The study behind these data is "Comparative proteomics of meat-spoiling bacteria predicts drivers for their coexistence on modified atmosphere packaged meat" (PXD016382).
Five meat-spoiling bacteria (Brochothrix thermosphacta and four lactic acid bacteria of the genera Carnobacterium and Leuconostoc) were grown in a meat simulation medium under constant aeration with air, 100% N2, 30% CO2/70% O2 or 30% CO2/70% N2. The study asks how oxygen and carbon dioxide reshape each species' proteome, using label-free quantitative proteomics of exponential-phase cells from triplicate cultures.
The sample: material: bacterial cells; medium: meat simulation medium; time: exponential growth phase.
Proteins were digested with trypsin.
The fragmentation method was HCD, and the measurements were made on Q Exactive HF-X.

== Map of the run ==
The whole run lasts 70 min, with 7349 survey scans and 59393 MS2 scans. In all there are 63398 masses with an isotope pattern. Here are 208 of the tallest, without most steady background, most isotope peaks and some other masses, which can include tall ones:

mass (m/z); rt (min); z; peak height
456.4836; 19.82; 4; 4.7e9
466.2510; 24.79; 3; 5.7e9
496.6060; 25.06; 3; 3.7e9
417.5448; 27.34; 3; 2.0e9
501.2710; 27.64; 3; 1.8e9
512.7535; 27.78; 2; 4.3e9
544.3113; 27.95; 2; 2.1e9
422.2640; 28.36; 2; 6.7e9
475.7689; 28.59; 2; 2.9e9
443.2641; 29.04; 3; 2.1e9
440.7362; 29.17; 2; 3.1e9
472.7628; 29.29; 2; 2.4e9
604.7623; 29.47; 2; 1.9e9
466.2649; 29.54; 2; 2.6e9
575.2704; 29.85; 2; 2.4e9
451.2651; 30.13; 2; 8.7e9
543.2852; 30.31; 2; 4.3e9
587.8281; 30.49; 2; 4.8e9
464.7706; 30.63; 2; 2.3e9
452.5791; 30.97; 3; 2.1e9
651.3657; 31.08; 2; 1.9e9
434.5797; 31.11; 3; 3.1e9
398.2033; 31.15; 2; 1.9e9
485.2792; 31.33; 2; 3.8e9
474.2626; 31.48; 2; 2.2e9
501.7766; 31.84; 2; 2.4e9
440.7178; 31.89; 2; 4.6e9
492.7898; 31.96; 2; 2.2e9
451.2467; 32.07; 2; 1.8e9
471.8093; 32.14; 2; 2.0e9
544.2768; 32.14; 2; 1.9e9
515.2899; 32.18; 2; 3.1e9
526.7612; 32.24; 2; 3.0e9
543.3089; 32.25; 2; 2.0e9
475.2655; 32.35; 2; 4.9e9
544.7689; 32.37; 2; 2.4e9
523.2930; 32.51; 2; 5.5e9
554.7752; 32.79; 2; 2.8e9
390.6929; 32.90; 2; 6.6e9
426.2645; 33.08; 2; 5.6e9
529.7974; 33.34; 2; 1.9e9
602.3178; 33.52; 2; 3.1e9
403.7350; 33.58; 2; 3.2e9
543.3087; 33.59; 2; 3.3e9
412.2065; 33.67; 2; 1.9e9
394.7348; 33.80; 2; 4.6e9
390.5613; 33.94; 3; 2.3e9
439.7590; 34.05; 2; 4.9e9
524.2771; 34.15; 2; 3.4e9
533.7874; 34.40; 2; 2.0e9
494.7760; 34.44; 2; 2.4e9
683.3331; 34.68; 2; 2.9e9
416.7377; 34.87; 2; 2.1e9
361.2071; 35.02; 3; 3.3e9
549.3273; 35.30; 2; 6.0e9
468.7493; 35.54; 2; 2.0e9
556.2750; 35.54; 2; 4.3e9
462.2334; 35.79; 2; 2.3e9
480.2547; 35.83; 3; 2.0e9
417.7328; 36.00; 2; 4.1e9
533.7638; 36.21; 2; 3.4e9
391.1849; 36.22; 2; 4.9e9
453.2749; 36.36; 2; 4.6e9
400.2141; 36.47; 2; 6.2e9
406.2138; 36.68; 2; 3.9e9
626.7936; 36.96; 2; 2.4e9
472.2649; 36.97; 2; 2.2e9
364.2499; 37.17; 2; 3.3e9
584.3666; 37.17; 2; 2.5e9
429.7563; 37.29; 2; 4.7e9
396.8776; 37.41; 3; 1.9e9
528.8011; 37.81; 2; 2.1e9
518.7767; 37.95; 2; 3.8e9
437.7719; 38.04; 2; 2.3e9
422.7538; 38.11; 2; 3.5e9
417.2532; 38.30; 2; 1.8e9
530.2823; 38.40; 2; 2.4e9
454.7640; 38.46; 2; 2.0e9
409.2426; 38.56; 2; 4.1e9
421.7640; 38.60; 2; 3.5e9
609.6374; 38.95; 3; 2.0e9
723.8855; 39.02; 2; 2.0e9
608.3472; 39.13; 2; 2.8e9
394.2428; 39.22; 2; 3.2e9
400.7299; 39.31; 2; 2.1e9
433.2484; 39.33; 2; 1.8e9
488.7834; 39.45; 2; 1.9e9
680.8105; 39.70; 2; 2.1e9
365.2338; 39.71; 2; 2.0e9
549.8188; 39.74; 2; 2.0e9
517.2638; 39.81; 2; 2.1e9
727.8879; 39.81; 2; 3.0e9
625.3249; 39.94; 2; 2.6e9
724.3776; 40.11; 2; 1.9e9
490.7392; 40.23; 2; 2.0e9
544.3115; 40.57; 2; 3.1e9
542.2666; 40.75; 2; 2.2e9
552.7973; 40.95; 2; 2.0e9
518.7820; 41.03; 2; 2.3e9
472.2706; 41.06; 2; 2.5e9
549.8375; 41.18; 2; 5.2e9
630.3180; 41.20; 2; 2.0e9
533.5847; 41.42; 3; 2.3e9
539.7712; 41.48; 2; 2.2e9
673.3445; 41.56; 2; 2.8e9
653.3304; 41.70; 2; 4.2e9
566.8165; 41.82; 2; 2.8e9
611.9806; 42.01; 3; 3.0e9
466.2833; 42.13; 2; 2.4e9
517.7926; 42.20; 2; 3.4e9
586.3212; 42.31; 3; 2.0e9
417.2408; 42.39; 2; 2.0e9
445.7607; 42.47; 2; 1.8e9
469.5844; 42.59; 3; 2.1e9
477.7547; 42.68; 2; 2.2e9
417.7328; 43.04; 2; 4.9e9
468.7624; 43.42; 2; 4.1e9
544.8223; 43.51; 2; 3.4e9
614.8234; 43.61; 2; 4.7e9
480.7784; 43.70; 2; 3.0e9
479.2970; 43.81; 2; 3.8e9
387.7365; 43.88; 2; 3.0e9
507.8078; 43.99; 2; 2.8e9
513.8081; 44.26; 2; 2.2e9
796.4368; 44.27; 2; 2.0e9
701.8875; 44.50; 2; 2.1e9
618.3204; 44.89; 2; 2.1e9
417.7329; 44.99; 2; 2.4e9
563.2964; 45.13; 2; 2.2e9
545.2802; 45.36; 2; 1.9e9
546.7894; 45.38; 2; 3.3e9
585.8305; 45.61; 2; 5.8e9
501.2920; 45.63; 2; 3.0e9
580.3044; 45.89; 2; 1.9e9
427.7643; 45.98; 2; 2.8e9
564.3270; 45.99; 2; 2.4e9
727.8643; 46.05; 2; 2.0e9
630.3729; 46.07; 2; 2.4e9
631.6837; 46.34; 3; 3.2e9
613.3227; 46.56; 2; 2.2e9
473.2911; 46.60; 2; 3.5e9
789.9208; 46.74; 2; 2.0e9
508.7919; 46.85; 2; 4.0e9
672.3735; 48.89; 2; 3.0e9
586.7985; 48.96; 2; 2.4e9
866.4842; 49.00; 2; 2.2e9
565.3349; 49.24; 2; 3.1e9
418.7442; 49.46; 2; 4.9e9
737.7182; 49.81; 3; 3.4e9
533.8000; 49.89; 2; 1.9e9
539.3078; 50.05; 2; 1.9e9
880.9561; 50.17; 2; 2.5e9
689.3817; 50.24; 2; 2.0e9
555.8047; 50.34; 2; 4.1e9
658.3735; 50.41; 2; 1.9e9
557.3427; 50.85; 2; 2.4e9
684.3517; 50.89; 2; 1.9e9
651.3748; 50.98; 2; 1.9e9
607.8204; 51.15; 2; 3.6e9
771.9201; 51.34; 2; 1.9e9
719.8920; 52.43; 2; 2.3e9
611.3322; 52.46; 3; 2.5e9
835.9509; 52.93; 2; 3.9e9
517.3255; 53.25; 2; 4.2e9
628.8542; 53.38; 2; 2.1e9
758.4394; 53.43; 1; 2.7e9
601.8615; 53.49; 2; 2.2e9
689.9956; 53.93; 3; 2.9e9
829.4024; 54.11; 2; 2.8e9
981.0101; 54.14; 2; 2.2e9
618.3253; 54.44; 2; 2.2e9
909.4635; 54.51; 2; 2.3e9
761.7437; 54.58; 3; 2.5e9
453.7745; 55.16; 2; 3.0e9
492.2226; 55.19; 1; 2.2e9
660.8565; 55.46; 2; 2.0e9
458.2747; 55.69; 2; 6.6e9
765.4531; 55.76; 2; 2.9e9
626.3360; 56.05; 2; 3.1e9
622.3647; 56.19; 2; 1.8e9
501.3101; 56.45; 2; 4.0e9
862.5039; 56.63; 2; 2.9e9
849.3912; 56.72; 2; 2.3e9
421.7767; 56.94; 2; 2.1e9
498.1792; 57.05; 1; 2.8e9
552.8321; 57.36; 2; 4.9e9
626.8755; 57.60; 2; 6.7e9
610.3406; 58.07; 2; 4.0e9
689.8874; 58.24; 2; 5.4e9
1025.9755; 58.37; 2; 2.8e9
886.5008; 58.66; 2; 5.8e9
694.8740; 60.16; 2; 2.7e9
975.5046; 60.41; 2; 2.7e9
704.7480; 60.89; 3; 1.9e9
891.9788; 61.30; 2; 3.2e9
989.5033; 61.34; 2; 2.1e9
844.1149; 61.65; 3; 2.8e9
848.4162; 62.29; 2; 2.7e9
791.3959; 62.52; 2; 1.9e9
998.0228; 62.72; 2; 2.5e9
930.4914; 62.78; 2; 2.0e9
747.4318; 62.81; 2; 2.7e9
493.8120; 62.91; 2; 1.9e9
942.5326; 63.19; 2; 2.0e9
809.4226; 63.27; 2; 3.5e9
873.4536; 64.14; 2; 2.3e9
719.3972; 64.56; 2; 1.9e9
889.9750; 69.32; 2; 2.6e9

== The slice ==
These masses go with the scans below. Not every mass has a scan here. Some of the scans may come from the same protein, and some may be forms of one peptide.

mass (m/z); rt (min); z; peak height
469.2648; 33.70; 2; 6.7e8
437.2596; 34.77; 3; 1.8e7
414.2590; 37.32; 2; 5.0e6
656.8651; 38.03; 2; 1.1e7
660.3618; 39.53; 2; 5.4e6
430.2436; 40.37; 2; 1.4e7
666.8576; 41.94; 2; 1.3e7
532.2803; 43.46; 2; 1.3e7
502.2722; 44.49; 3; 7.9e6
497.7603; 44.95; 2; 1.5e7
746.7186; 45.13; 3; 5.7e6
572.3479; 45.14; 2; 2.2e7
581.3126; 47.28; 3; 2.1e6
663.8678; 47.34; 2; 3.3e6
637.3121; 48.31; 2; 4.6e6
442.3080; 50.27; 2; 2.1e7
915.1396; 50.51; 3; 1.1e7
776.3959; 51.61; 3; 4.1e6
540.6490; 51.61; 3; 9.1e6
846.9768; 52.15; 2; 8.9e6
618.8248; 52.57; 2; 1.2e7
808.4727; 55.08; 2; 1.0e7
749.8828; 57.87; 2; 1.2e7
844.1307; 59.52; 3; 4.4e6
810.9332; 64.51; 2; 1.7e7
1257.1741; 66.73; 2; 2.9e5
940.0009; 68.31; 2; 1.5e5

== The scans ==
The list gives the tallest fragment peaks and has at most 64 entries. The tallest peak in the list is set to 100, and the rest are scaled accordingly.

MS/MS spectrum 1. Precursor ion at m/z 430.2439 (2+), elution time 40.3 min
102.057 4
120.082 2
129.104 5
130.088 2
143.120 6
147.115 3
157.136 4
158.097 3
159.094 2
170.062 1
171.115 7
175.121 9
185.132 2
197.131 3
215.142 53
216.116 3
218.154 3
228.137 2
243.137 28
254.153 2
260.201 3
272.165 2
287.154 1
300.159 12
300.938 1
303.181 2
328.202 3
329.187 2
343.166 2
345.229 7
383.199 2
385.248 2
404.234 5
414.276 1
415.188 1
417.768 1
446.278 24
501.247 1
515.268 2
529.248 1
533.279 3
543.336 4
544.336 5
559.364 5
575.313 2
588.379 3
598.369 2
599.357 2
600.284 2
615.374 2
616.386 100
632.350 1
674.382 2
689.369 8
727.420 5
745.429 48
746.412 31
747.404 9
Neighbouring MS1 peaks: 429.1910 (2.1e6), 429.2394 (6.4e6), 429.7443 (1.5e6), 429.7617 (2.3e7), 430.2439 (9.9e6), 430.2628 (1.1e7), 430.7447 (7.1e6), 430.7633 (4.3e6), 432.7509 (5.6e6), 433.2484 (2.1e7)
Interpreted peaks:
| m/z | ion |
|---|---|
| 147.115 | y1+ |
| 218.154 | y2+ |
| 404.234 | y3+ |
| 533.279 | y4+ |
| 632.350 | y5+ |
| 689.369 | y6+ |
| 171.115 | b2+ |
| 228.137 | b3+ |
| 129.104 | y1-H2O+ |
| 130.088 | y1-NH3+ |
| 515.268 | y4-H2O+ |
| 143.120 | a2+ |
| 102.057 | Imm-E |
| 159.094 | Imm-W |
First choice: LGGVEWAK (90%)

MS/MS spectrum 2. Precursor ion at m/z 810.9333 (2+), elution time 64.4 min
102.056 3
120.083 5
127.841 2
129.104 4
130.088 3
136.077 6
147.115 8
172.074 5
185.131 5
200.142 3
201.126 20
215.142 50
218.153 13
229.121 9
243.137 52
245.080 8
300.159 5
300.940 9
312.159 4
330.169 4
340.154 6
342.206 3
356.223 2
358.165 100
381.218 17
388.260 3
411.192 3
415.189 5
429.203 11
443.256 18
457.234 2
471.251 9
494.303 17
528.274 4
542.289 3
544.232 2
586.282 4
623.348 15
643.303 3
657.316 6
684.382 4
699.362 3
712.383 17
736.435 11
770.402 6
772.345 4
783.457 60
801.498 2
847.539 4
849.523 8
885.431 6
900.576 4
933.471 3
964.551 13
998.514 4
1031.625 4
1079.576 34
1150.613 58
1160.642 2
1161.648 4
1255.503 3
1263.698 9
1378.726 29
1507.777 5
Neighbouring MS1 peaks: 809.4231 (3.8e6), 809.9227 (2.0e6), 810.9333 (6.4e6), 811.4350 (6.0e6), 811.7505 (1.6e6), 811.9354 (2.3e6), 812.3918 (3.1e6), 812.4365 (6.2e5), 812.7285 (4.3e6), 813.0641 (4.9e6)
Interpreted peaks:
| m/z | ion |
|---|---|
| 147.115 | y1+ |
| 218.153 | y2+ |
| 381.218 | y3+ |
| 494.303 | y4+ |
| 623.348 | y5+ |
| 736.435 | y6+ |
| 849.523 | y7+ |
| 964.551 | y8+ |
| 1079.576 | y9+ |
| 1150.613 | y10+ |
| 1263.698 | y11+ |
| 1378.726 | y12+ |
| 1507.777 | y13+ |
| 243.137 | b2+ |
| 358.165 | b3+ |
| 471.251 | b4+ |
| 542.289 | b5+ |
| 657.316 | b6+ |
| 772.345 | b7+ |
| 885.431 | b8+ |
| 998.514 | b9+ |
| 129.104 | y1-H2O+ |
| 130.088 | y1-NH3+ |
| 200.142 | y2-H2O+ |
| 201.126 | y2-NH3+ |
| 340.154 | b3-H2O+ |
| 215.142 | a2+ |
| 330.169 | a3+ |
| 443.256 | a4+ |
| 185.131 | int. IA |
| 229.121 | int. DI |
| 245.080 | int. ED |
| 300.159 | int. DIA |
| 342.206 | int. DLL |
| 356.223 | int. LLE |
| 415.189 | int. DIAD |
| 429.203 | int. EDIA |
| 457.234 | int. DDLL |
| 102.056 | Imm-E |
| 136.077 | Imm-Y |
First choice: IEDIADDLLELYAK (99%)

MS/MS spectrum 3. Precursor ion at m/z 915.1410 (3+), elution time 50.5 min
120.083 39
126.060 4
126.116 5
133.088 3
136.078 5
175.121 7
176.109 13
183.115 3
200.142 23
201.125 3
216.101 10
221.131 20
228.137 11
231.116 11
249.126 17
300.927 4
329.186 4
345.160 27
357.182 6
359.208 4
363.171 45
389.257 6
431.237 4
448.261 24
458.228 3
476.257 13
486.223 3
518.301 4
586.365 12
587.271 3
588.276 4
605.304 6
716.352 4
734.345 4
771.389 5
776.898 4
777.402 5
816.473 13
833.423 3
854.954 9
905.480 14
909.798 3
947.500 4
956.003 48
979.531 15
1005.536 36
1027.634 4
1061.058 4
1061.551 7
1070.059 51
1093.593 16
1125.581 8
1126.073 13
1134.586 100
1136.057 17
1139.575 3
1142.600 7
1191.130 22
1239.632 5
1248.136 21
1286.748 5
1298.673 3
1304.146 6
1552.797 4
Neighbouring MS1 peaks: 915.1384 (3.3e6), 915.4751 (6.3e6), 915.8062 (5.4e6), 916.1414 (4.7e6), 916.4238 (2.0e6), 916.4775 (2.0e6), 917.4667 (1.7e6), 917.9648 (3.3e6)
Interpreted peaks:
| m/z | ion |
|---|---|
| 175.121 | y1+ |
| 389.257 | y3+ |
| 518.301 | y4+ |
| 816.473 | y7+ |
| 979.531 | y8+ |
| 1142.600 | y9+ |
| 1552.797 | y13+ |
| 776.898 | y13++ |
| 854.954 | y14++ |
| 905.480 | y15++ |
| 956.003 | y16++ |
| 1005.536 | y17++ |
| 1070.059 | y18++ |
| 1134.586 | y19++ |
| 1191.130 | y20++ |
| 1248.136 | y21++ |
| 1298.673 | y22++ |
| 249.126 | b2+ |
| 363.171 | b3+ |
| 476.257 | b4+ |
| 605.304 | b5+ |
| 734.345 | b6+ |
| 833.423 | b7+ |
| 1061.058 | y18-H2O++ |
| 1061.551 | y18-NH3++ |
| 1125.581 | y19-H2O++ |
| 1126.073 | y19-NH3++ |
| 1239.632 | y21-NH3++ |
| 231.116 | b2-H2O+ |
| 345.160 | b3-H2O+ |
| 588.276 | b5-NH3+ |
| 221.131 | a2+ |
| 448.261 | a4+ |
| 183.115 | int. VT-H2O |
| 200.142 | int. NI-CO |
| 201.125 | int. VT |
| 216.101 | int. TN |
| 228.137 | int. NI |
| 329.186 | int. TNI |
| 357.182 | int. NIE |
| 359.208 | int. TTR |
| 458.228 | int. TNIE |
| 486.223 | int. NIEE |
| 120.083 | Imm-F |
| 136.078 | Imm-Y |
| 777.402 | y13++ isotope |
First choice: FTNIEEVTTRPANQYYGQIETLR (99%)

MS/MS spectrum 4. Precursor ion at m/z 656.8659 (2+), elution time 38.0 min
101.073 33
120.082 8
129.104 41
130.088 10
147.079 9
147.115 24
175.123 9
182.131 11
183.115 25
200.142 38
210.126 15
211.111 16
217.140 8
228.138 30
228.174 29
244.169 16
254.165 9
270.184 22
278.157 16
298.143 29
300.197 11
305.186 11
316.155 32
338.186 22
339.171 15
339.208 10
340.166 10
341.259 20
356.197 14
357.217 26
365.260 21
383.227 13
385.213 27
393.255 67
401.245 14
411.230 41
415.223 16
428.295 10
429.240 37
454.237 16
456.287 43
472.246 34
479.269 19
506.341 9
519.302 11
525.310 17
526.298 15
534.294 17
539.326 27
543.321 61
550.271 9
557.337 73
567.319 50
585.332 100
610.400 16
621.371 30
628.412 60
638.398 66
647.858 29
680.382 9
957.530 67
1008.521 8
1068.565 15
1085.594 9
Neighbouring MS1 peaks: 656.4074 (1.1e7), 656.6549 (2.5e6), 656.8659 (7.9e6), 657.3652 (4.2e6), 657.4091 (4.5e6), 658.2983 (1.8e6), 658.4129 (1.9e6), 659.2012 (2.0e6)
Interpreted peaks:
| m/z | ion |
|---|---|
| 147.115 | y1+ |
| 278.157 | y2+ |
| 519.302 | y4+ |
| 957.530 | y8+ |
| 479.269 | y8++ |
| 1085.594 | y9+ |
| 228.138 | b2+ |
| 356.197 | b3+ |
| 129.104 | y1-H2O+ |
| 130.088 | y1-NH3+ |
| 1068.565 | y9-NH3+ |
| 210.126 | b2-H2O+ |
| 211.111 | b2-NH3+ |
| 338.186 | b3-H2O+ |
| 339.171 | b3-NH3+ |
| 550.271 | b5-NH3+ |
| 101.073 | a1+ |
| 200.142 | a2+ |
| 647.858 | p-H2O++ |
| 340.166 | int. QPN |
| 680.382 | int. PNQVQI |
First choice: QVQPNQVQIMK (99%)

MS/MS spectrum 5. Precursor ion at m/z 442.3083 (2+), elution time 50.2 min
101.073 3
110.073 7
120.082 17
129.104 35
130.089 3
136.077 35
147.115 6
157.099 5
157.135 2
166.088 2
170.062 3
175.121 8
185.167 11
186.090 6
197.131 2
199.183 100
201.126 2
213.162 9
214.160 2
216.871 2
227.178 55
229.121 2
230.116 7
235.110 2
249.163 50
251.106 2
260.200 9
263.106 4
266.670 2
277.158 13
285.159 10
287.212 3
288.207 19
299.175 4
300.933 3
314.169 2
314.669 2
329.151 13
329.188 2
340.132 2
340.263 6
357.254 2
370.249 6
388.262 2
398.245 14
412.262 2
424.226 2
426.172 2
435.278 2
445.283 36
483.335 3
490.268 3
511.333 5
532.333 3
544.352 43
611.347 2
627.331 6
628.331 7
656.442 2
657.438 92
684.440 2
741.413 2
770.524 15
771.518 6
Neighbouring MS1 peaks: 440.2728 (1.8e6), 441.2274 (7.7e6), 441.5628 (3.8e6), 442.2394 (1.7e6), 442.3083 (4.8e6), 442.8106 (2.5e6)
Interpreted peaks:
| m/z | ion |
|---|---|
| 147.115 | y1+ |
| 260.200 | y2+ |
| 388.262 | y3+ |
| 445.283 | y4+ |
| 544.352 | y5+ |
| 657.438 | y6+ |
| 770.524 | y7+ |
| 227.178 | b2+ |
| 340.263 | b3+ |
| 129.104 | y1-H2O+ |
| 130.089 | y1-NH3+ |
| 370.249 | y3-H2O+ |
| 199.183 | a2+ |
| 157.099 | int. VG |
| 185.167 | int. LV-CO |
| 186.090 | int. GQ |
| 213.162 | int. LV |
| 285.159 | int. VGQ |
| 299.175 | int. GQI |
| 398.245 | int. LVGQ |
| 101.073 | Imm-Q |
First choice: LLLVGQIK (99%)

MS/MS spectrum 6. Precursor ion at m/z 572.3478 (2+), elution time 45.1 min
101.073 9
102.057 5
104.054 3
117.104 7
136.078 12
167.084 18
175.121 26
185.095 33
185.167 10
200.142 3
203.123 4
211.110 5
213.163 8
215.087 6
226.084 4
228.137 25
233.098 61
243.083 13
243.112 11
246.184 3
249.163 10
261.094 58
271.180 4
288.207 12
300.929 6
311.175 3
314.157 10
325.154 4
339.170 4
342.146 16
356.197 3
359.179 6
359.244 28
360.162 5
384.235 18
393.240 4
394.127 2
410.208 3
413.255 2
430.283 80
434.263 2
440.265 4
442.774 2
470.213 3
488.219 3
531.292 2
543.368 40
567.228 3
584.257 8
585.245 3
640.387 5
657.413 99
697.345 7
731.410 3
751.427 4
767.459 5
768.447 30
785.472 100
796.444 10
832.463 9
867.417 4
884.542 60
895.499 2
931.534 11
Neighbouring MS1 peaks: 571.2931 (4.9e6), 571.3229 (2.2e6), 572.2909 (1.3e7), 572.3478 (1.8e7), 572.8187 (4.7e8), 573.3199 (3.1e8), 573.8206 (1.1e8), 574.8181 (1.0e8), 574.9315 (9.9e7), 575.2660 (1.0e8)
Interpreted peaks:
| m/z | ion |
|---|---|
| 175.121 | y1+ |
| 531.292 | y5+ |
| 731.410 | y7+ |
| 832.463 | y8+ |
| 931.534 | y9+ |
| 213.163 | b2+ |
| 185.167 | a2+ |
| 102.057 | Imm-E |
First choice: VIVTSLAGVER (50%); alternatively anything else (50%)

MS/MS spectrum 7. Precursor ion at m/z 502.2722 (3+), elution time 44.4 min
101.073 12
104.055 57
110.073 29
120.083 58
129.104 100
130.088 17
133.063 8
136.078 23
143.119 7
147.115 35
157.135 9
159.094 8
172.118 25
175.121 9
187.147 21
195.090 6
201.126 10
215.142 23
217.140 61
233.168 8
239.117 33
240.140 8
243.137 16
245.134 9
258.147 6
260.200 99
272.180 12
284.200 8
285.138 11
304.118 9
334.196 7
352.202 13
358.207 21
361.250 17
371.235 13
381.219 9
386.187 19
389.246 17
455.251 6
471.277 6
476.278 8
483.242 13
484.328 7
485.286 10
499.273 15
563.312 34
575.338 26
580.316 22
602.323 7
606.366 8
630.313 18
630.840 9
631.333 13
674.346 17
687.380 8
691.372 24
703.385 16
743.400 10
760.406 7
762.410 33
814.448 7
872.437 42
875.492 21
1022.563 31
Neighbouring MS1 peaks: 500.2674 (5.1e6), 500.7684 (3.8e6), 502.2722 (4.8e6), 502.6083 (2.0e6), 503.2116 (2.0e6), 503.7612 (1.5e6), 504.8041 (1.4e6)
Interpreted peaks:
| m/z | ion |
|---|---|
| 147.115 | y1+ |
| 260.200 | y2+ |
| 361.250 | y3+ |
| 476.278 | y4+ |
| 563.312 | y5+ |
| 691.372 | y6+ |
| 762.410 | y7+ |
| 875.492 | y8+ |
| 1022.563 | y9+ |
| 580.316 | y10++ |
| 630.840 | y11++ |
| 687.380 | y12++ |
| 245.134 | b2+ |
| 483.242 | b4+ |
| 630.313 | b5+ |
| 743.400 | b6+ |
| 814.448 | b7+ |
| 129.104 | y1-H2O+ |
| 130.088 | y1-NH3+ |
| 674.346 | y6-NH3+ |
| 217.140 | a2+ |
| 455.251 | a4+ |
| 602.323 | a5+ |
| 187.147 | int. LT-CO |
| 215.142 | int. LT |
| 239.117 | int. TH |
| 285.138 | int. HF |
| 304.118 | int. SDT |
| 352.202 | int. LTH |
| 386.187 | int. THF |
| 499.273 | int. LTHF |
| 101.073 | Imm-Q |
| 104.055 | Imm-M |
| 110.073 | Imm-H |
| 120.083 | Imm-F |
First choice: MLTHFLAQSDTIK (99%)

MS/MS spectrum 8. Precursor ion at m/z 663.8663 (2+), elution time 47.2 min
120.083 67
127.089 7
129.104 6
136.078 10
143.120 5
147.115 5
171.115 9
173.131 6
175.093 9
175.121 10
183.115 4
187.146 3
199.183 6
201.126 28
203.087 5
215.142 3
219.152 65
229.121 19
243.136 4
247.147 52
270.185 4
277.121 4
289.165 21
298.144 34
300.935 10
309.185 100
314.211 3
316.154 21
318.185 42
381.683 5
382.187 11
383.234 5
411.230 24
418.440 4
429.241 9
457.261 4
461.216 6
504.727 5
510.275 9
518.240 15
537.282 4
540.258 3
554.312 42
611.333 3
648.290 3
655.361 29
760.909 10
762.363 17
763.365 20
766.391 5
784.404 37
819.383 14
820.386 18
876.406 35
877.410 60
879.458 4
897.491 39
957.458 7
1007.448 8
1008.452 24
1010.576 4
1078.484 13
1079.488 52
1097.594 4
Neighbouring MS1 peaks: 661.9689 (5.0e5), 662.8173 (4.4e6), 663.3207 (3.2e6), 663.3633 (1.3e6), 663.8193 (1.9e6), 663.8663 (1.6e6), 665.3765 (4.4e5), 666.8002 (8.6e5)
Interpreted peaks:
| m/z | ion |
|---|---|
| 175.121 | y1+ |
| 289.165 | y2+ |
| 457.261 | y4+ |
| 554.312 | y5+ |
| 655.361 | y6+ |
| 784.404 | y7+ |
| 897.491 | y8+ |
| 1010.576 | y9+ |
| 229.121 | b2+ |
| 316.154 | b3+ |
| 429.241 | b4+ |
| 537.282 | y5-NH3+ |
| 766.391 | y7-H2O+ |
| 298.144 | b3-H2O+ |
| 411.230 | b4-H2O+ |
| 201.126 | a2+ |
| 314.211 | int. LSI |
First choice: DLSIIETPPANR isolated at M+1 (99%)

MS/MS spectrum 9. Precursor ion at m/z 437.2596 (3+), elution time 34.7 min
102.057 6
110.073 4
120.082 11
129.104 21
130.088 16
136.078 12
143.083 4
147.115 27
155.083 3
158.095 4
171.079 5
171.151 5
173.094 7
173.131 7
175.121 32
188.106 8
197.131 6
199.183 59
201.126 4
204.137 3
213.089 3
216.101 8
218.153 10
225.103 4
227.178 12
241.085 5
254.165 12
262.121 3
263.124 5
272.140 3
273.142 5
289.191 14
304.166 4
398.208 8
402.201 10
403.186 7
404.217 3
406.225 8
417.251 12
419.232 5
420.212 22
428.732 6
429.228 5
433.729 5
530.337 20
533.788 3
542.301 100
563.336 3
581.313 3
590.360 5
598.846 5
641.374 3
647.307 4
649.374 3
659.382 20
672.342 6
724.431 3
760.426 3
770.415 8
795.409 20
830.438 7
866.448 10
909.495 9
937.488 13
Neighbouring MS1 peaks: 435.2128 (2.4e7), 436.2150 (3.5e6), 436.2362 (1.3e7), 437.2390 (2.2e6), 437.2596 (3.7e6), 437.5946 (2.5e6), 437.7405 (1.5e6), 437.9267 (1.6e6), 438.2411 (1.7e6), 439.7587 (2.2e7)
Interpreted peaks:
| m/z | ion |
|---|---|
| 147.115 | y1+ |
| 218.153 | y2+ |
| 289.191 | y3+ |
| 404.217 | y4+ |
| 830.438 | y8+ |
| 542.301 | y10++ |
| 598.846 | y11++ |
| 227.178 | b2+ |
| 129.104 | y1-H2O+ |
| 130.088 | y1-NH3+ |
| 201.126 | y2-NH3+ |
| 533.788 | y10-NH3++ |
| 199.183 | a2+ |
| 581.313 | int. PRPET |
| 102.057 | Imm-E |
First choice: LLPRPETVDAAK (99%)

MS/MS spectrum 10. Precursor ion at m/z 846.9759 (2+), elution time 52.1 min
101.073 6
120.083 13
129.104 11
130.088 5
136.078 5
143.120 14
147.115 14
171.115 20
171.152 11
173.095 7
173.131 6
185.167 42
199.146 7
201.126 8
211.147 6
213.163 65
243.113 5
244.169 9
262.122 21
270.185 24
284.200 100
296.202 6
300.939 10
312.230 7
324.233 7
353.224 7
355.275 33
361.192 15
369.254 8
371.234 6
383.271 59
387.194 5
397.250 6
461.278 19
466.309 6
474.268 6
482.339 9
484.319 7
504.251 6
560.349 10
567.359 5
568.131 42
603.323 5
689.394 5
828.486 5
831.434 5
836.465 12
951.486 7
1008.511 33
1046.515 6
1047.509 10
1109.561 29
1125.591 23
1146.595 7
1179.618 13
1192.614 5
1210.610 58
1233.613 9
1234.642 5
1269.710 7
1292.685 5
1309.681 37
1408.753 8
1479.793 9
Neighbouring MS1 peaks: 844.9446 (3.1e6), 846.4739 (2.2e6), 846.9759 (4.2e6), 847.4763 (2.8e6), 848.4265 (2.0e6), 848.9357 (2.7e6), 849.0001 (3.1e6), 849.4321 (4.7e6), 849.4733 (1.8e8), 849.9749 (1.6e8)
Interpreted peaks:
| m/z | ion |
|---|---|
| 147.115 | y1+ |
| 461.278 | y4+ |
| 560.349 | y5+ |
| 689.394 | y6+ |
| 836.465 | y7+ |
| 951.486 | y8+ |
| 1008.511 | y9+ |
| 1109.561 | y10+ |
| 1210.610 | y11+ |
| 1309.681 | y12+ |
| 1408.753 | y13+ |
| 1479.793 | y14+ |
| 213.163 | b2+ |
| 284.200 | b3+ |
| 383.271 | b4+ |
| 482.339 | b5+ |
| 129.104 | y1-H2O+ |
| 130.088 | y1-NH3+ |
| 185.167 | a2+ |
| 355.275 | a4+ |
| 143.120 | int. VA-CO |
| 171.115 | int. VA |
| 171.152 | int. VV-CO |
| 173.131 | int. VT-CO |
| 199.146 | int. VV |
| 201.126 | int. VT |
| 270.185 | int. VAV |
| 369.254 | int. VAVV |
| 371.234 | int. AVVT |
| 120.083 | Imm-F |
First choice: LVAVVTTGDFEVNTVK isolated at M+1 (90%)

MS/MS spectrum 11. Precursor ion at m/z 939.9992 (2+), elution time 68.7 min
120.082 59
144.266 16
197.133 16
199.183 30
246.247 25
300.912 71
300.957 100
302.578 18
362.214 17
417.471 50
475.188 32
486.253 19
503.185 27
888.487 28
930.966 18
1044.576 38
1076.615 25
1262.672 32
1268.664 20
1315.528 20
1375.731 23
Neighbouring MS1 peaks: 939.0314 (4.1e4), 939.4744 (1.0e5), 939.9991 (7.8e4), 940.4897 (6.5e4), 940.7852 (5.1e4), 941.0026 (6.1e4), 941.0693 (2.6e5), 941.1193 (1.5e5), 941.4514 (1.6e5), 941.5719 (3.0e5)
Interpreted peaks: no assignments
First choice: unidentified

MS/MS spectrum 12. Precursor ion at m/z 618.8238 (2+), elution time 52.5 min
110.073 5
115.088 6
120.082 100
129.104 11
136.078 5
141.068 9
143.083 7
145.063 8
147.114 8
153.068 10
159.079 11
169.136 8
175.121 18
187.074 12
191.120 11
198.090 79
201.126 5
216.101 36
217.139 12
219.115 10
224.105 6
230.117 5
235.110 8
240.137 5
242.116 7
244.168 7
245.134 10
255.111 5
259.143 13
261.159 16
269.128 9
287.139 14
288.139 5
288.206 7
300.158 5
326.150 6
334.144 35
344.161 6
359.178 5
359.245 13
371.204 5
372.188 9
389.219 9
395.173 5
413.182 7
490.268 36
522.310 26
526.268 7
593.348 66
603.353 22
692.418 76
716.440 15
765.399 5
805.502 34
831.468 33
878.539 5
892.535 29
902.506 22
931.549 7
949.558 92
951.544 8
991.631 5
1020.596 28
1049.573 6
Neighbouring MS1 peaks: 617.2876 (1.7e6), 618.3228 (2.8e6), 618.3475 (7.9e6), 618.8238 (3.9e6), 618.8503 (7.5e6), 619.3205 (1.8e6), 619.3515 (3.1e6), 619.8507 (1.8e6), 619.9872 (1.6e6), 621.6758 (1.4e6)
Interpreted peaks:
| m/z | ion |
|---|---|
| 147.114 | y1+ |
| 261.159 | y2+ |
| 389.219 | y3+ |
| 490.268 | y4+ |
| 603.353 | y5+ |
| 716.440 | y6+ |
| 831.468 | y7+ |
| 902.506 | y8+ |
| 1049.573 | y9+ |
| 187.074 | b2+ |
| 334.144 | b3+ |
| 129.104 | y1-H2O+ |
| 372.188 | y3-NH3+ |
| 159.079 | a2+ |
| 300.158 | int. ADL |
| 326.150 | int. TQN-H2O |
| 344.161 | int. TQN |
| 120.082 | Imm-F |
First choice: ADFADLLTQNK isolated at M+1 (99%)

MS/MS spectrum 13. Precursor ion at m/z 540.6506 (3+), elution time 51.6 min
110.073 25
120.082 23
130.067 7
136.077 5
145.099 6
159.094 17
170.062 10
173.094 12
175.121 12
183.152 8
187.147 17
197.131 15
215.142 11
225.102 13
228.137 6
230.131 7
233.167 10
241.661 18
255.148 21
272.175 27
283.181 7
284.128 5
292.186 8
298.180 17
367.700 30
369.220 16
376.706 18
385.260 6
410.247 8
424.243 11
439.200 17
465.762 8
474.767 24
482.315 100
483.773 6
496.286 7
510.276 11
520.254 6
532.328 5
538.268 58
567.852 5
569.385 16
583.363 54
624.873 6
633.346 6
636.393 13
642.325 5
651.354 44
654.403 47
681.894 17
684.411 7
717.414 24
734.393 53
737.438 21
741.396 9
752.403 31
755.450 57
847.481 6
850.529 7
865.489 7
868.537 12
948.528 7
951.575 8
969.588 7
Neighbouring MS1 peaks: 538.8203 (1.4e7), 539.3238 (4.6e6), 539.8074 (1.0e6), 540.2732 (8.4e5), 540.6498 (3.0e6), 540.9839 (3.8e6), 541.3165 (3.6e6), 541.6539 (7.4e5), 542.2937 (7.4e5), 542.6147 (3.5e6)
Interpreted peaks:
| m/z | ion |
|---|---|
| 175.121 | y1+ |
| 272.175 | y2+ |
| 385.260 | y3+ |
| 482.315 | y4+ |
| 241.661 | y4++ |
| 583.363 | y5+ |
| 292.186 | y5++ |
| 654.403 | y6+ |
| 755.450 | y7+ |
| 868.537 | y8+ |
| 969.588 | y9+ |
| 225.102 | b2+ |
| 439.200 | b4+ |
| 538.268 | b5+ |
| 651.354 | b6+ |
| 752.403 | b7+ |
| 376.706 | b7++ |
| 865.489 | b8+ |
| 483.773 | b9++ |
| 255.148 | y2-NH3+ |
| 283.181 | y5-H2O++ |
| 636.393 | y6-H2O+ |
| 737.438 | y7-H2O+ |
| 369.220 | y7-H2O++ |
| 850.529 | y8-H2O+ |
| 951.575 | y9-H2O+ |
| 520.254 | b5-H2O+ |
| 633.346 | b6-H2O+ |
| 734.393 | b7-H2O+ |
| 367.700 | b7-H2O++ |
| 847.481 | b8-H2O+ |
| 424.243 | b8-H2O++ |
| 948.528 | b9-H2O+ |
| 474.767 | b9-H2O++ |
| 510.276 | a5+ |
| 145.099 | int. TA-CO |
| 173.094 | int. TA |
| 187.147 | int. LT-CO |
| 197.131 | int. LT-H2O |
| 215.142 | int. LT |
| 110.073 | Imm-H |
First choice: HSVDVLTLTATPIPR (99%)

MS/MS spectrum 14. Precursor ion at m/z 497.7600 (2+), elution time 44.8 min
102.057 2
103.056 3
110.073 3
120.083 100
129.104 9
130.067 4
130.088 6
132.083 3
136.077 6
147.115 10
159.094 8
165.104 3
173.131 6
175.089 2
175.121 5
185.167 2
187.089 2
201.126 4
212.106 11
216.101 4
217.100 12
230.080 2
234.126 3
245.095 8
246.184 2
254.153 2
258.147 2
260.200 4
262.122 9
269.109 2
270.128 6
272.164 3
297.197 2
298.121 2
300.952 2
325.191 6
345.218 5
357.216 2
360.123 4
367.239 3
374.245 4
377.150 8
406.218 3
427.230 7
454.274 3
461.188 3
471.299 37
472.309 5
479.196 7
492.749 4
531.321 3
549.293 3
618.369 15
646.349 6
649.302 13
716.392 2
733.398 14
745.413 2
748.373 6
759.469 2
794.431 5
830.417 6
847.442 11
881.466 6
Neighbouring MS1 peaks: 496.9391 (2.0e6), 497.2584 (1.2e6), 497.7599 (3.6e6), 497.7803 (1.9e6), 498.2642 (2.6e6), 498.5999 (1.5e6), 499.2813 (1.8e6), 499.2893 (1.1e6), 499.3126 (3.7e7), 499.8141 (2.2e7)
Interpreted peaks:
| m/z | ion |
|---|---|
| 147.115 | y1+ |
| 260.200 | y2+ |
| 374.245 | y3+ |
| 471.299 | y4+ |
| 618.369 | y5+ |
| 733.398 | y6+ |
| 847.442 | y7+ |
| 262.122 | b2+ |
| 377.150 | b3+ |
| 129.104 | y1-H2O+ |
| 130.088 | y1-NH3+ |
| 357.216 | y3-NH3+ |
| 454.274 | y4-NH3+ |
| 830.417 | y7-NH3+ |
| 245.095 | b2-NH3+ |
| 360.123 | b3-NH3+ |
| 234.126 | a2+ |
| 212.106 | int. PN |
| 230.080 | int. ND |
| 325.191 | int. PNI |
| 120.083 | Imm-F |
First choice: FNDFPNIK (99%)

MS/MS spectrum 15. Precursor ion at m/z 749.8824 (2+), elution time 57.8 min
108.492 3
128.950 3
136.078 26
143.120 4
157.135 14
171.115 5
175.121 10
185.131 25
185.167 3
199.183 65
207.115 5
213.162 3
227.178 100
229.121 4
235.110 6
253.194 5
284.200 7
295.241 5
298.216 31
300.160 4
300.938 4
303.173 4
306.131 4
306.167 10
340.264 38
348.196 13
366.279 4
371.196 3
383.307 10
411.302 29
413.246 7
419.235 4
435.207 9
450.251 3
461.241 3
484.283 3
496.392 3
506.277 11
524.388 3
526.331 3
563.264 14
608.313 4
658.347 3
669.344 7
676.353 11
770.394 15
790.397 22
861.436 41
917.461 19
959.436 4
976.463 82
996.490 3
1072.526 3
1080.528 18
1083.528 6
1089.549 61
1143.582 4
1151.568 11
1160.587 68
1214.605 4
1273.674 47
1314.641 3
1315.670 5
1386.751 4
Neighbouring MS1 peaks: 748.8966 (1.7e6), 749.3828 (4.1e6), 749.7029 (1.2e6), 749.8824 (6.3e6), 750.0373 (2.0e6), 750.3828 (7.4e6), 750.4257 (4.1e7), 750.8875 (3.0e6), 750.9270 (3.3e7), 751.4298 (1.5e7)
Interpreted peaks:
| m/z | ion |
|---|---|
| 175.121 | y1+ |
| 506.277 | y4+ |
| 669.344 | y5+ |
| 770.394 | y6+ |
| 917.461 | y7+ |
| 1080.528 | y8+ |
| 1151.568 | y9+ |
| 1314.641 | y10+ |
| 185.131 | b2+ |
| 348.196 | b3+ |
| 419.235 | b4+ |
| 1072.526 | b9-H2O+ |
| 157.135 | a2+ |
| 136.078 | Imm-Y |
First choice: LAYAYFTYPFSR (99%)
Looks chimeric with: ILLALDANLQEMR (2+, m/z 750.43): b2+ 227.178, b3+ 340.264, b4+ 411.302, y3+ 435.207, b5+ 524.388, y4+ 563.264, y5+ 676.353, y6+ 790.397, y7+ 861.436, y8+ 976.463, y9+ 1089.549, y10+ 1160.587, y11+ 1273.674, y12+ 1386.751

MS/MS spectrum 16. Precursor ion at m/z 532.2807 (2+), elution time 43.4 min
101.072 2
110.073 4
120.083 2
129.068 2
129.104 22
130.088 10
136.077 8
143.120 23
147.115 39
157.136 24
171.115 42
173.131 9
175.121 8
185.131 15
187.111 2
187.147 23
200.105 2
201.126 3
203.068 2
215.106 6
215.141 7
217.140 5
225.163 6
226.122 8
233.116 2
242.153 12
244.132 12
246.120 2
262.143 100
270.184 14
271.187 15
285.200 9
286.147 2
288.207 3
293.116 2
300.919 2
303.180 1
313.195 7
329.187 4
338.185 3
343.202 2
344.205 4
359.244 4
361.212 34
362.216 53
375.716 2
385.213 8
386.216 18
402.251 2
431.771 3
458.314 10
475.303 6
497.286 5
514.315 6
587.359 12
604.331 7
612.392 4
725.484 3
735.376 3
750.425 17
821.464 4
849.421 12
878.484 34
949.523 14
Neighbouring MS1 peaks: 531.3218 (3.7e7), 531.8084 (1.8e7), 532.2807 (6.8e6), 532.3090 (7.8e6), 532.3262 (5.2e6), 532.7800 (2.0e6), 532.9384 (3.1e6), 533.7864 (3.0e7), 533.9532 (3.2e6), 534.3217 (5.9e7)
Interpreted peaks:
| m/z | ion |
|---|---|
| 175.121 | y1+ |
| 303.180 | y3+ |
| 402.251 | y4+ |
| 604.331 | y6+ |
| 735.376 | y7+ |
| 849.421 | y8+ |
| 215.141 | b2+ |
| 329.187 | b3+ |
| 187.147 | a2+ |
First choice: TLNMAMVGAR (90%)
Looks chimeric with: LAGAYEVALR (2+, m/z 531.81): b2+ 185.131, b3+ 242.153, y2+ 288.207, y3+ 359.244, y4+ 458.314, y5+ 587.359, y6+ 750.425, y7+ 821.464, y8+ 878.484, y9+ 949.523

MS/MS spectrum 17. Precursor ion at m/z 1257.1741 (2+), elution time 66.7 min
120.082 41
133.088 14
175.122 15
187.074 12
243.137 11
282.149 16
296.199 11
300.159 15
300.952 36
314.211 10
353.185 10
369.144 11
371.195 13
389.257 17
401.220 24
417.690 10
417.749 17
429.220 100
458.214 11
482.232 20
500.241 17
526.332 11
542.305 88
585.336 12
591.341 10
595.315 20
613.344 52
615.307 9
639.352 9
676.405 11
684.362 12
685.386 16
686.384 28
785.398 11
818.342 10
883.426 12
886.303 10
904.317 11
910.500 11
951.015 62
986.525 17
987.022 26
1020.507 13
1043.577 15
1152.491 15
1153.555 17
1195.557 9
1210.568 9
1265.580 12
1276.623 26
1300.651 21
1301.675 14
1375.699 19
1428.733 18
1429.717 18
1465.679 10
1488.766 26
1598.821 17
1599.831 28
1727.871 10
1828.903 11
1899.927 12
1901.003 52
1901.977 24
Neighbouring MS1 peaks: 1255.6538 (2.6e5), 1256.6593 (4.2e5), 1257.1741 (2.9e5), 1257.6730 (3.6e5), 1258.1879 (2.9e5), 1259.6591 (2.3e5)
Interpreted peaks:
| m/z | ion |
|---|---|
| 175.122 | y1+ |
| 591.341 | y5+ |
| 1020.507 | y8+ |
| 1276.623 | y10+ |
| 1375.699 | y11+ |
| 1488.766 | y12+ |
| 1901.003 | y16+ |
| 951.015 | y16++ |
| 986.525 | y17++ |
| 282.149 | b3+ |
| 429.220 | b4+ |
| 542.305 | b5+ |
| 613.344 | b6+ |
| 401.220 | a4+ |
| 300.159 | int. PTT |
| 371.195 | int. APTT |
| 526.332 | int. PTTIL |
| 120.082 | Imm-F |
| 987.022 | y17++ isotope |
First choice: (pyro)-QVAFLAPTTILVQQHYETMLAR (90%)
Looks chimeric with: EAGELLATEGIQFDQAYTSVLTR (2+, m/z 1256.65): y3+ 389.257, b5+ 500.241, y6+ 676.405, b7+ 684.362, y12+ 1428.733

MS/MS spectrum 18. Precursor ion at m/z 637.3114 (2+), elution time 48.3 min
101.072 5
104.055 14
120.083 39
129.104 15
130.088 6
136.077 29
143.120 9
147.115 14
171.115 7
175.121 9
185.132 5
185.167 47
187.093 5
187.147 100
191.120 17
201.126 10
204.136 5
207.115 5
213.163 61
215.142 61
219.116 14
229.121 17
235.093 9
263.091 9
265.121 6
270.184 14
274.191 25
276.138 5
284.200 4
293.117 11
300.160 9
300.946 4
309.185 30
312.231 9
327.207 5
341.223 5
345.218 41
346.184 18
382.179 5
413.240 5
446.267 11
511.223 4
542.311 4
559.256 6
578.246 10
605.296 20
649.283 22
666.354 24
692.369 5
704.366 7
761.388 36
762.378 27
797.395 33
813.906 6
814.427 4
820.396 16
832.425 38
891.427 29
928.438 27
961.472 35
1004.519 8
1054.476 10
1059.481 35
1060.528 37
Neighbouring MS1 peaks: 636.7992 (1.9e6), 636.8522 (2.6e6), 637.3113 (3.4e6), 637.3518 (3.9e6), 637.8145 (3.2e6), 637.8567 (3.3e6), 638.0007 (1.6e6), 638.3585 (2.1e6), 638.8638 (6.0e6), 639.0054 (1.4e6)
Interpreted peaks:
| m/z | ion |
|---|---|
| 147.115 | y1+ |
| 345.218 | y3+ |
| 446.267 | y4+ |
| 666.354 | y6+ |
| 797.395 | y7+ |
| 928.438 | y8+ |
| 1059.481 | y9+ |
| 215.142 | b2+ |
| 346.184 | b3+ |
| 129.104 | y1-H2O+ |
| 130.088 | y1-NH3+ |
| 327.207 | y3-H2O+ |
| 187.147 | a2+ |
| 300.160 | int. TPT |
| 104.055 | Imm-M |
| 136.077 | Imm-Y |
First choice: TLMMMGYTPTK (99%)
Looks chimeric with: VLVEAGVSEDVR (2+, m/z 636.85): y1+ 175.121, b2+ 213.163, y2+ 274.191, b3+ 312.231, y5+ 605.296, y6+ 704.366, y7+ 761.388, y8+ 832.425, y9+ 961.472

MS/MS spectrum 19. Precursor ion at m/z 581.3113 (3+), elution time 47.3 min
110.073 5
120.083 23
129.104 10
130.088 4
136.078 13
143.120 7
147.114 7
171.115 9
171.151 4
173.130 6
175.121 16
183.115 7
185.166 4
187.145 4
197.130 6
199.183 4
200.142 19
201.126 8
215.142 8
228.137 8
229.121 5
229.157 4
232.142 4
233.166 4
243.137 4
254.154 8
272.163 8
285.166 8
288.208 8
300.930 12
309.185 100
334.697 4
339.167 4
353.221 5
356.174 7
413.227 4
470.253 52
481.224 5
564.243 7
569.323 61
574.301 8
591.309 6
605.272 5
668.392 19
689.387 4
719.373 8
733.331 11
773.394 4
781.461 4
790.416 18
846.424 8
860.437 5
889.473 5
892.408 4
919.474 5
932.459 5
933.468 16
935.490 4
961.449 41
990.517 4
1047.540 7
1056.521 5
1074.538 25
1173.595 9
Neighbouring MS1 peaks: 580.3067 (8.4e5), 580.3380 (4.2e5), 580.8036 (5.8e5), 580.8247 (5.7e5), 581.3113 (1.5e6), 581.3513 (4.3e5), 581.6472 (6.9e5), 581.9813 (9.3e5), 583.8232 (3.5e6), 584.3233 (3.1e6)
Interpreted peaks:
| m/z | ion |
|---|---|
| 175.121 | y1+ |
| 413.227 | y3+ |
| 470.253 | y4+ |
| 569.323 | y5+ |
| 285.166 | y5++ |
| 668.392 | y6+ |
| 334.697 | y6++ |
| 781.461 | y7+ |
| 339.167 | b3+ |
| 605.272 | b5+ |
| 733.331 | b6+ |
| 846.424 | b7+ |
| 961.449 | b8+ |
| 481.224 | b8++ |
| 1074.538 | b9+ |
| 1173.595 | b10+ |
| 1056.521 | b9-H2O+ |
| 197.130 | a2+ |
| 200.142 | int. LN-CO |
| 201.126 | int. ID-CO |
| 228.137 | int. LN |
| 229.121 | int. ID |
| 110.073 | Imm-H |
First choice: (pyro)-QLNEHQIDIVVGTHR (99%)

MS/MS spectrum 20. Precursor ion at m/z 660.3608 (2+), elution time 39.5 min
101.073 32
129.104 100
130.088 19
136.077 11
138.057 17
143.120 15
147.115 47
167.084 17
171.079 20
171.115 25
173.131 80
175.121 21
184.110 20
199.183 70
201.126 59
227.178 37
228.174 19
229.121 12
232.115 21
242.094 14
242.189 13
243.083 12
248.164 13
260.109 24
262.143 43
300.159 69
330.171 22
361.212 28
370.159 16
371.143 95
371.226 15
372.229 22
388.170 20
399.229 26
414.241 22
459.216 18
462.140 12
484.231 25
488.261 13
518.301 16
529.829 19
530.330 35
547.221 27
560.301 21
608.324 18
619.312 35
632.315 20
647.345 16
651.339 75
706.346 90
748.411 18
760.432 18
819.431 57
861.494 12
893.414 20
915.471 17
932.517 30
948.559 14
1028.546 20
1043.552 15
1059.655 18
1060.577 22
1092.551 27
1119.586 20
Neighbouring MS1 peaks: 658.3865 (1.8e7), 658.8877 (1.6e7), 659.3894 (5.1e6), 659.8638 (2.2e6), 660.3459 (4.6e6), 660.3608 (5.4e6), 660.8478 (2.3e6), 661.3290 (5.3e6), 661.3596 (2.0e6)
Interpreted peaks:
| m/z | ion |
|---|---|
| 147.115 | y1+ |
| 748.411 | y6+ |
| 861.494 | y7+ |
| 1119.586 | y9+ |
| 560.301 | y9++ |
| 201.126 | b2+ |
| 330.171 | b3+ |
| 459.216 | b4+ |
| 129.104 | y1-H2O+ |
| 130.088 | y1-NH3+ |
| 608.324 | y10-NH3++ |
| 173.131 | a2+ |
| 101.073 | Imm-Q |
First choice: SIEEIKVDMQK (75%); alternatively LIANM(ox)LESQGVK isolated at M+1 (5%); alternatively anything else (20%)
Looks chimeric with: QMQLLSGGEQTK (2+, m/z 660.34): y2+ 248.164, b2+ 260.109, b3+ 388.170, y6+ 619.312, y7+ 706.346, y8+ 819.431, y9+ 932.517, y10+ 1060.577

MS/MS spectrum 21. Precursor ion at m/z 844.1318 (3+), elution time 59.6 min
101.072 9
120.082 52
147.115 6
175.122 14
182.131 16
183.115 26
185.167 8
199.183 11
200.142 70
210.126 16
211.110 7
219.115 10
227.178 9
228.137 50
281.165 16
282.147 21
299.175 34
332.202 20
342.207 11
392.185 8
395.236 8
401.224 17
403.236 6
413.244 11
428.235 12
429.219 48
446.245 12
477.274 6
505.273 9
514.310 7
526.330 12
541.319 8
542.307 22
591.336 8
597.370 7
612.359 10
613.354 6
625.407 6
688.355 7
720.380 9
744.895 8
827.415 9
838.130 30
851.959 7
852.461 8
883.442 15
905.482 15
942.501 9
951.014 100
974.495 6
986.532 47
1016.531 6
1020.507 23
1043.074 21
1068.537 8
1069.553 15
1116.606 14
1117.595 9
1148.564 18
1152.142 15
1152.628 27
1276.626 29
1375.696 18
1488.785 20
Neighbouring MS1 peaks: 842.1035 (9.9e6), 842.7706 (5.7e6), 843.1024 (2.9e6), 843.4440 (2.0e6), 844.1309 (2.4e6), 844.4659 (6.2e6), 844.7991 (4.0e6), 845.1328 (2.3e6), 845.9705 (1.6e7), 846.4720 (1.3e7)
Against scan 17, the neutral mass is about 17.04 Da heavier. Shared peaks include that scan's y1+, y5+, y8+, y10+, y11+, y12+, y16++ and y17++.
Interpreted peaks:
| m/z | ion |
|---|---|
| 175.122 | y1+ |
| 591.336 | y5+ |
| 720.380 | y6+ |
| 883.442 | y7+ |
| 1020.507 | y8+ |
| 1148.564 | y9+ |
| 1276.626 | y10+ |
| 1375.696 | y11+ |
| 688.355 | y11++ |
| 1488.785 | y12+ |
| 744.895 | y12++ |
| 851.959 | y14++ |
| 951.014 | y16++ |
| 986.532 | y17++ |
| 1043.074 | y18++ |
| 1116.606 | y19++ |
| 228.137 | b2+ |
| 299.175 | b3+ |
| 446.245 | b4+ |
| 942.501 | y16-NH3++ |
| 210.126 | b2-H2O+ |
| 211.110 | b2-NH3+ |
| 281.165 | b3-H2O+ |
| 282.147 | b3-NH3+ |
| 428.235 | b4-H2O+ |
| 429.219 | b4-NH3+ |
| 541.319 | b5-H2O+ |
| 542.307 | b5-NH3+ |
| 612.359 | b6-H2O+ |
| 101.072 | a1+ |
| 200.142 | a2+ |
| 838.130 | p-H2O+++ |
| 199.183 | int. IL-CO |
| 219.115 | int. AF |
| 227.178 | int. IL |
| 332.202 | int. AFL |
| 403.236 | int. AFLA |
| 413.244 | int. PTTI |
| 526.330 | int. PTTIL |
| 120.082 | Imm-F |
| 852.461 | y14++ isotope |
First choice: QVAFLAPTTILVQQHYETMLAR (99%)

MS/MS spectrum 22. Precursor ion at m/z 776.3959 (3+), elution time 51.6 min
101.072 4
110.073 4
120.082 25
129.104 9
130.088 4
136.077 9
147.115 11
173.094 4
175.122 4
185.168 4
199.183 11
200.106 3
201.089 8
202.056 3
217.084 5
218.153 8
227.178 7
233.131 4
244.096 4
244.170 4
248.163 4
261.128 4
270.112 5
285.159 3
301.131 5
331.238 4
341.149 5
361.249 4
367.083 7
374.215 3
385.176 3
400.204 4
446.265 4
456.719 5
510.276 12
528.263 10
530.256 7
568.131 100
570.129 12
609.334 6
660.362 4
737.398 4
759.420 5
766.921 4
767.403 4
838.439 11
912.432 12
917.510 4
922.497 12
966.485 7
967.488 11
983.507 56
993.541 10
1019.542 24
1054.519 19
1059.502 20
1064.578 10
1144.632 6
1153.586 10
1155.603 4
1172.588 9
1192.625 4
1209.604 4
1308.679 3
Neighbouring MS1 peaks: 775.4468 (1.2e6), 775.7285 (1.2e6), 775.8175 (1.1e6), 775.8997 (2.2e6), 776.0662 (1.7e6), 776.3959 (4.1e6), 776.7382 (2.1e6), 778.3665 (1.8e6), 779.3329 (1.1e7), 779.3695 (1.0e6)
Interpreted peaks:
| m/z | ion |
|---|---|
| 147.115 | y1+ |
| 218.153 | y2+ |
| 331.238 | y3+ |
| 446.265 | y4+ |
| 609.334 | y5+ |
| 737.398 | y6+ |
| 838.439 | y7+ |
| 967.488 | y8+ |
| 1054.519 | y9+ |
| 1153.586 | y10+ |
| 301.131 | b2+ |
| 400.204 | b3+ |
| 528.263 | b4+ |
| 912.432 | b8+ |
| 456.719 | b8++ |
| 1059.502 | b9+ |
| 530.256 | b9++ |
| 1172.588 | b10+ |
| 129.104 | y1-H2O+ |
| 130.088 | y1-NH3+ |
| 385.176 | int. PATD |
| 101.072 | Imm-Q |
| 110.073 | Imm-H |
| 120.082 | Imm-F |
| 136.077 | Imm-Y |
First choice: YHVQPATDFIVSETQYDIAK isolated at M+2 (99%)

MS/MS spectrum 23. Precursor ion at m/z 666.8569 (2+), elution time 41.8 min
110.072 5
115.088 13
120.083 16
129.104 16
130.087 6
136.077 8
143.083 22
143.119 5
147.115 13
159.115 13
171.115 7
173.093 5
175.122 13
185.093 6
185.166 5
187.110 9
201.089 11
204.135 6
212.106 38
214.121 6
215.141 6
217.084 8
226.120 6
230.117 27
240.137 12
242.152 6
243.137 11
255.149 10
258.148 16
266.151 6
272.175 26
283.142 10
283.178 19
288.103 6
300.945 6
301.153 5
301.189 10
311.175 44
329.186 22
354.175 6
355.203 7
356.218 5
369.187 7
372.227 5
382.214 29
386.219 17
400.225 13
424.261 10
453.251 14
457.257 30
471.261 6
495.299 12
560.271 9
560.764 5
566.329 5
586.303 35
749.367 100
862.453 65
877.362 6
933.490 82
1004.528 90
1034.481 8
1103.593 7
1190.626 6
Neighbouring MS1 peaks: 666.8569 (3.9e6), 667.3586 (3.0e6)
Interpreted peaks:
| m/z | ion |
|---|---|
| 175.122 | y1+ |
| 272.175 | y2+ |
| 386.219 | y3+ |
| 457.257 | y4+ |
| 586.303 | y5+ |
| 749.367 | y6+ |
| 862.453 | y7+ |
| 933.490 | y8+ |
| 1004.528 | y9+ |
| 1103.593 | y10+ |
| 1190.626 | y11+ |
| 143.083 | b2+ |
| 230.117 | b3+ |
| 329.186 | b4+ |
| 400.225 | b5+ |
| 471.261 | b6+ |
| 255.149 | y2-NH3+ |
| 212.106 | b3-H2O+ |
| 311.175 | b4-H2O+ |
| 382.214 | b5-H2O+ |
| 453.251 | b6-H2O+ |
| 115.088 | a2+ |
| 301.189 | a4+ |
| 372.227 | a5+ |
| 143.119 | int. VA-CO |
| 159.115 | int. SV-CO |
| 171.115 | int. VA |
| 173.093 | int. EA-CO |
| 187.110 | int. SV |
| 201.089 | int. EA |
| 240.137 | int. ASV-H2O |
| 242.152 | int. VAA |
| 258.148 | int. ASV |
| 283.142 | int. ANP |
| 136.077 | Imm-Y |
First choice: AASVAALYEANPR (99%)

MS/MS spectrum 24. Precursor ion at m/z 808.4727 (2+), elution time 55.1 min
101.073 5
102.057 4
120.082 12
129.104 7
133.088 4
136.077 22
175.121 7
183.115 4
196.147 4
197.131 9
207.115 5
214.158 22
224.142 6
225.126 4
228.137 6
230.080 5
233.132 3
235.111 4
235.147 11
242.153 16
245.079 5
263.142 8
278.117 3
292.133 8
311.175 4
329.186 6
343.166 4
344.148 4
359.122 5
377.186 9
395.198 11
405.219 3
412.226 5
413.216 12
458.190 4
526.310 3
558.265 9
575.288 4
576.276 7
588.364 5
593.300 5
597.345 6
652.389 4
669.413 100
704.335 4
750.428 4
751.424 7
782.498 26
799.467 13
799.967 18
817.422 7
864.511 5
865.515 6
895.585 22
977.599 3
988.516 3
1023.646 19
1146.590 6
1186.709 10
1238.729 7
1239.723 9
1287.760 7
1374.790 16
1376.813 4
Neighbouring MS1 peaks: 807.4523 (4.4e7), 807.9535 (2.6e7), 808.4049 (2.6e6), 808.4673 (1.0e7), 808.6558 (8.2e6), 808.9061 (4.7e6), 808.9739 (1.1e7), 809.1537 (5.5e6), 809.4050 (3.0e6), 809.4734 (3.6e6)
Interpreted peaks:
| m/z | ion |
|---|---|
| 175.121 | y1+ |
| 669.413 | y6+ |
| 782.498 | y7+ |
| 895.585 | y8+ |
| 1023.646 | y9+ |
| 1186.709 | y10+ |
| 1287.760 | y11+ |
| 1374.790 | y12+ |
| 242.153 | b2+ |
| 329.186 | b3+ |
| 593.300 | b5+ |
| 652.389 | y6-NH3+ |
| 224.142 | b2-H2O+ |
| 225.126 | b2-NH3+ |
| 311.175 | b3-H2O+ |
| 412.226 | b4-H2O+ |
| 575.288 | b5-H2O+ |
| 576.276 | b5-NH3+ |
| 704.335 | b6-NH3+ |
| 817.422 | b7-NH3+ |
| 101.073 | a1+ |
| 214.158 | a2+ |
| 799.467 | p-H2O++ |
| 228.137 | int. QV |
| 292.133 | int. YQ |
| 405.219 | int. YQL |
| 136.077 | Imm-Y |
| 799.967 | p-H2O++ isotope |
First choice: QLSTYQLIPGQVLR (99%)

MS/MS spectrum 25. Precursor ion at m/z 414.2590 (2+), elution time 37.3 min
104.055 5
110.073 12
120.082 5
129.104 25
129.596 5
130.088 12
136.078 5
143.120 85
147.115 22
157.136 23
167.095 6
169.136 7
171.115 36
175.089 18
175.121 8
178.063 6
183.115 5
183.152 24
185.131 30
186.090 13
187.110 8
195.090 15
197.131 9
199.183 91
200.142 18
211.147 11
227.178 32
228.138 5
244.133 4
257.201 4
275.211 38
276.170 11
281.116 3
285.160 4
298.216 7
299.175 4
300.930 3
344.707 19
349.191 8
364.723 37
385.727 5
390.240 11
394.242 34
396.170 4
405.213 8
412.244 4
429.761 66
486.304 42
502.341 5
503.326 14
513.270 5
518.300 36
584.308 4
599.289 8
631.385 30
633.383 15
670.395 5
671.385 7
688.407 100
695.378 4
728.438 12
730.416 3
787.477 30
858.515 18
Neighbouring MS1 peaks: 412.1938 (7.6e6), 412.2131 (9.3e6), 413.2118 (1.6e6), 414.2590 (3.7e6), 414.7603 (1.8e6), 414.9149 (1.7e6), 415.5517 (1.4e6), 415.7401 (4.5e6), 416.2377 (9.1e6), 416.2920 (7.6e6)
Interpreted peaks:
| m/z | ion |
|---|---|
| 175.121 | y1+ |
| 276.170 | y2+ |
| 405.213 | y3+ |
| 518.300 | y4+ |
| 631.385 | y5+ |
| 728.438 | y6+ |
| 364.723 | y6++ |
| 197.131 | b2+ |
| 169.136 | a2+ |
First choice: VPIIETR (90%)

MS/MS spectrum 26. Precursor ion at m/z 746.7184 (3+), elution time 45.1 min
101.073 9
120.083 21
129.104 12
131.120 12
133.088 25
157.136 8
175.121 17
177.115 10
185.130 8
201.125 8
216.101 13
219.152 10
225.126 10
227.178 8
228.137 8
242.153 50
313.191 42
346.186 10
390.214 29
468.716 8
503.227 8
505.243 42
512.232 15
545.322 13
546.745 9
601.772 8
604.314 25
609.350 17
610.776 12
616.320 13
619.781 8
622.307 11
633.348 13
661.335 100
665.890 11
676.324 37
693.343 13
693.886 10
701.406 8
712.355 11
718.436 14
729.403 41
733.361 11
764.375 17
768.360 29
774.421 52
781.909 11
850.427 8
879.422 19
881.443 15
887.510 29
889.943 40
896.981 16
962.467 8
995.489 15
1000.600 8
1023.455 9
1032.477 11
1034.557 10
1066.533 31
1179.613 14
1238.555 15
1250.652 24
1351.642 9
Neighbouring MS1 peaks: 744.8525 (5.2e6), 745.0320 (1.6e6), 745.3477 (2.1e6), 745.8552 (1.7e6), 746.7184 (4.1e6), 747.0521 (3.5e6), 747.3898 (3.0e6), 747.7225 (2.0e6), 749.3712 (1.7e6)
Interpreted peaks:
| m/z | ion |
|---|---|
| 175.121 | y1+ |
| 390.214 | y4+ |
| 505.243 | y5+ |
| 604.314 | y6+ |
| 661.335 | y7+ |
| 774.421 | y8+ |
| 887.510 | y9+ |
| 1000.600 | y10+ |
| 622.307 | b5+ |
| 693.343 | b6+ |
| 764.375 | b7+ |
| 468.716 | b9++ |
| 1023.455 | b10+ |
| 512.232 | b10++ |
| 1238.555 | b12+ |
| 619.781 | b12++ |
| 1351.642 | b13+ |
| 676.324 | b13++ |
| 503.227 | b10-H2O++ |
| 546.745 | b11-H2O++ |
| 610.776 | b12-H2O++ |
| 216.101 | int. GSA |
| 101.073 | Imm-Q |
First choice: HLNEQAADGSSQLLLGVN(deam)GSAR (99%)

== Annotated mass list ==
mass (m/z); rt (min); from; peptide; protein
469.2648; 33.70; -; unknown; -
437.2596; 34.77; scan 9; LLPRPETVDAAK; mfd
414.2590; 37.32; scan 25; VPIIETR; mfd
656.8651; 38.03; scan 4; QVQPNQVQIMK; mfd
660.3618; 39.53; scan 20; SIEEIKVDMQK (uncertain); mfd, if the peptide is right
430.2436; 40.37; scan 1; LGGVEWAK; mfd
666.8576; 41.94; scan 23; AASVAALYEANPR; mfd
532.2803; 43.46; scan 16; TLNMAMVGAR; mfd
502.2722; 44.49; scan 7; MLTHFLAQSDTIK; mfd
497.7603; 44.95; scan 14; FNDFPNIK; mfd
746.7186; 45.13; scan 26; HLNEQAADGSSQLLLGVN(deam)GSAR; mfd
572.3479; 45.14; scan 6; VIVTSLAGVER (only a guess); mfd, if the peptide is right
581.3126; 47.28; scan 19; (pyro)-QLNEHQIDIVVGTHR; mfd
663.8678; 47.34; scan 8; DLSIIETPPANR isolated at M+1; mfd
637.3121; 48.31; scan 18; TLMMMGYTPTK; mfd
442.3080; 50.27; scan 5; LLLVGQIK; mfd
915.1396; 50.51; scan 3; FTNIEEVTTRPANQYYGQIETLR; mfd
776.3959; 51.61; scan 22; YHVQPATDFIVSETQYDIAK isolated at M+2; mfd
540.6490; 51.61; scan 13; HSVDVLTLTATPIPR; mfd
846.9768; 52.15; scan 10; LVAVVTTGDFEVNTVK isolated at M+1; proS
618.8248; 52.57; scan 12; ADFADLLTQNK isolated at M+1; mfd
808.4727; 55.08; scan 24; QLSTYQLIPGQVLR; mfd
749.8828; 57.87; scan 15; LAYAYFTYPFSR; mfd
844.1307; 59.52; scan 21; QVAFLAPTTILVQQHYETMLAR; mfd
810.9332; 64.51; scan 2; IEDIADDLLELYAK; mfd
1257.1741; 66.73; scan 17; (pyro)-QVAFLAPTTILVQQHYETMLAR; mfd
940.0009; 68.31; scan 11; unknown; -

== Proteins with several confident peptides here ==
- Scans 1, 2, 3, 4, 5, 7, 8, 9, 12, 13, 14, 15, 16, 17, 18, 19, 21, 22, 23, 24, 25 and 26: 21 peptides of Transcription-repair-coupling factor (mfd, A0ABP2B7E8). These scans cover residues 1-48, 123-134, 151-161, 216-235, 327-351, 369-391, 426-443, 561-568, 577-590, 667-696, 715-729, 764-800, 926-937 and 1076-1083 of its 1172 residues. Scans 6 and 20 may belong here too.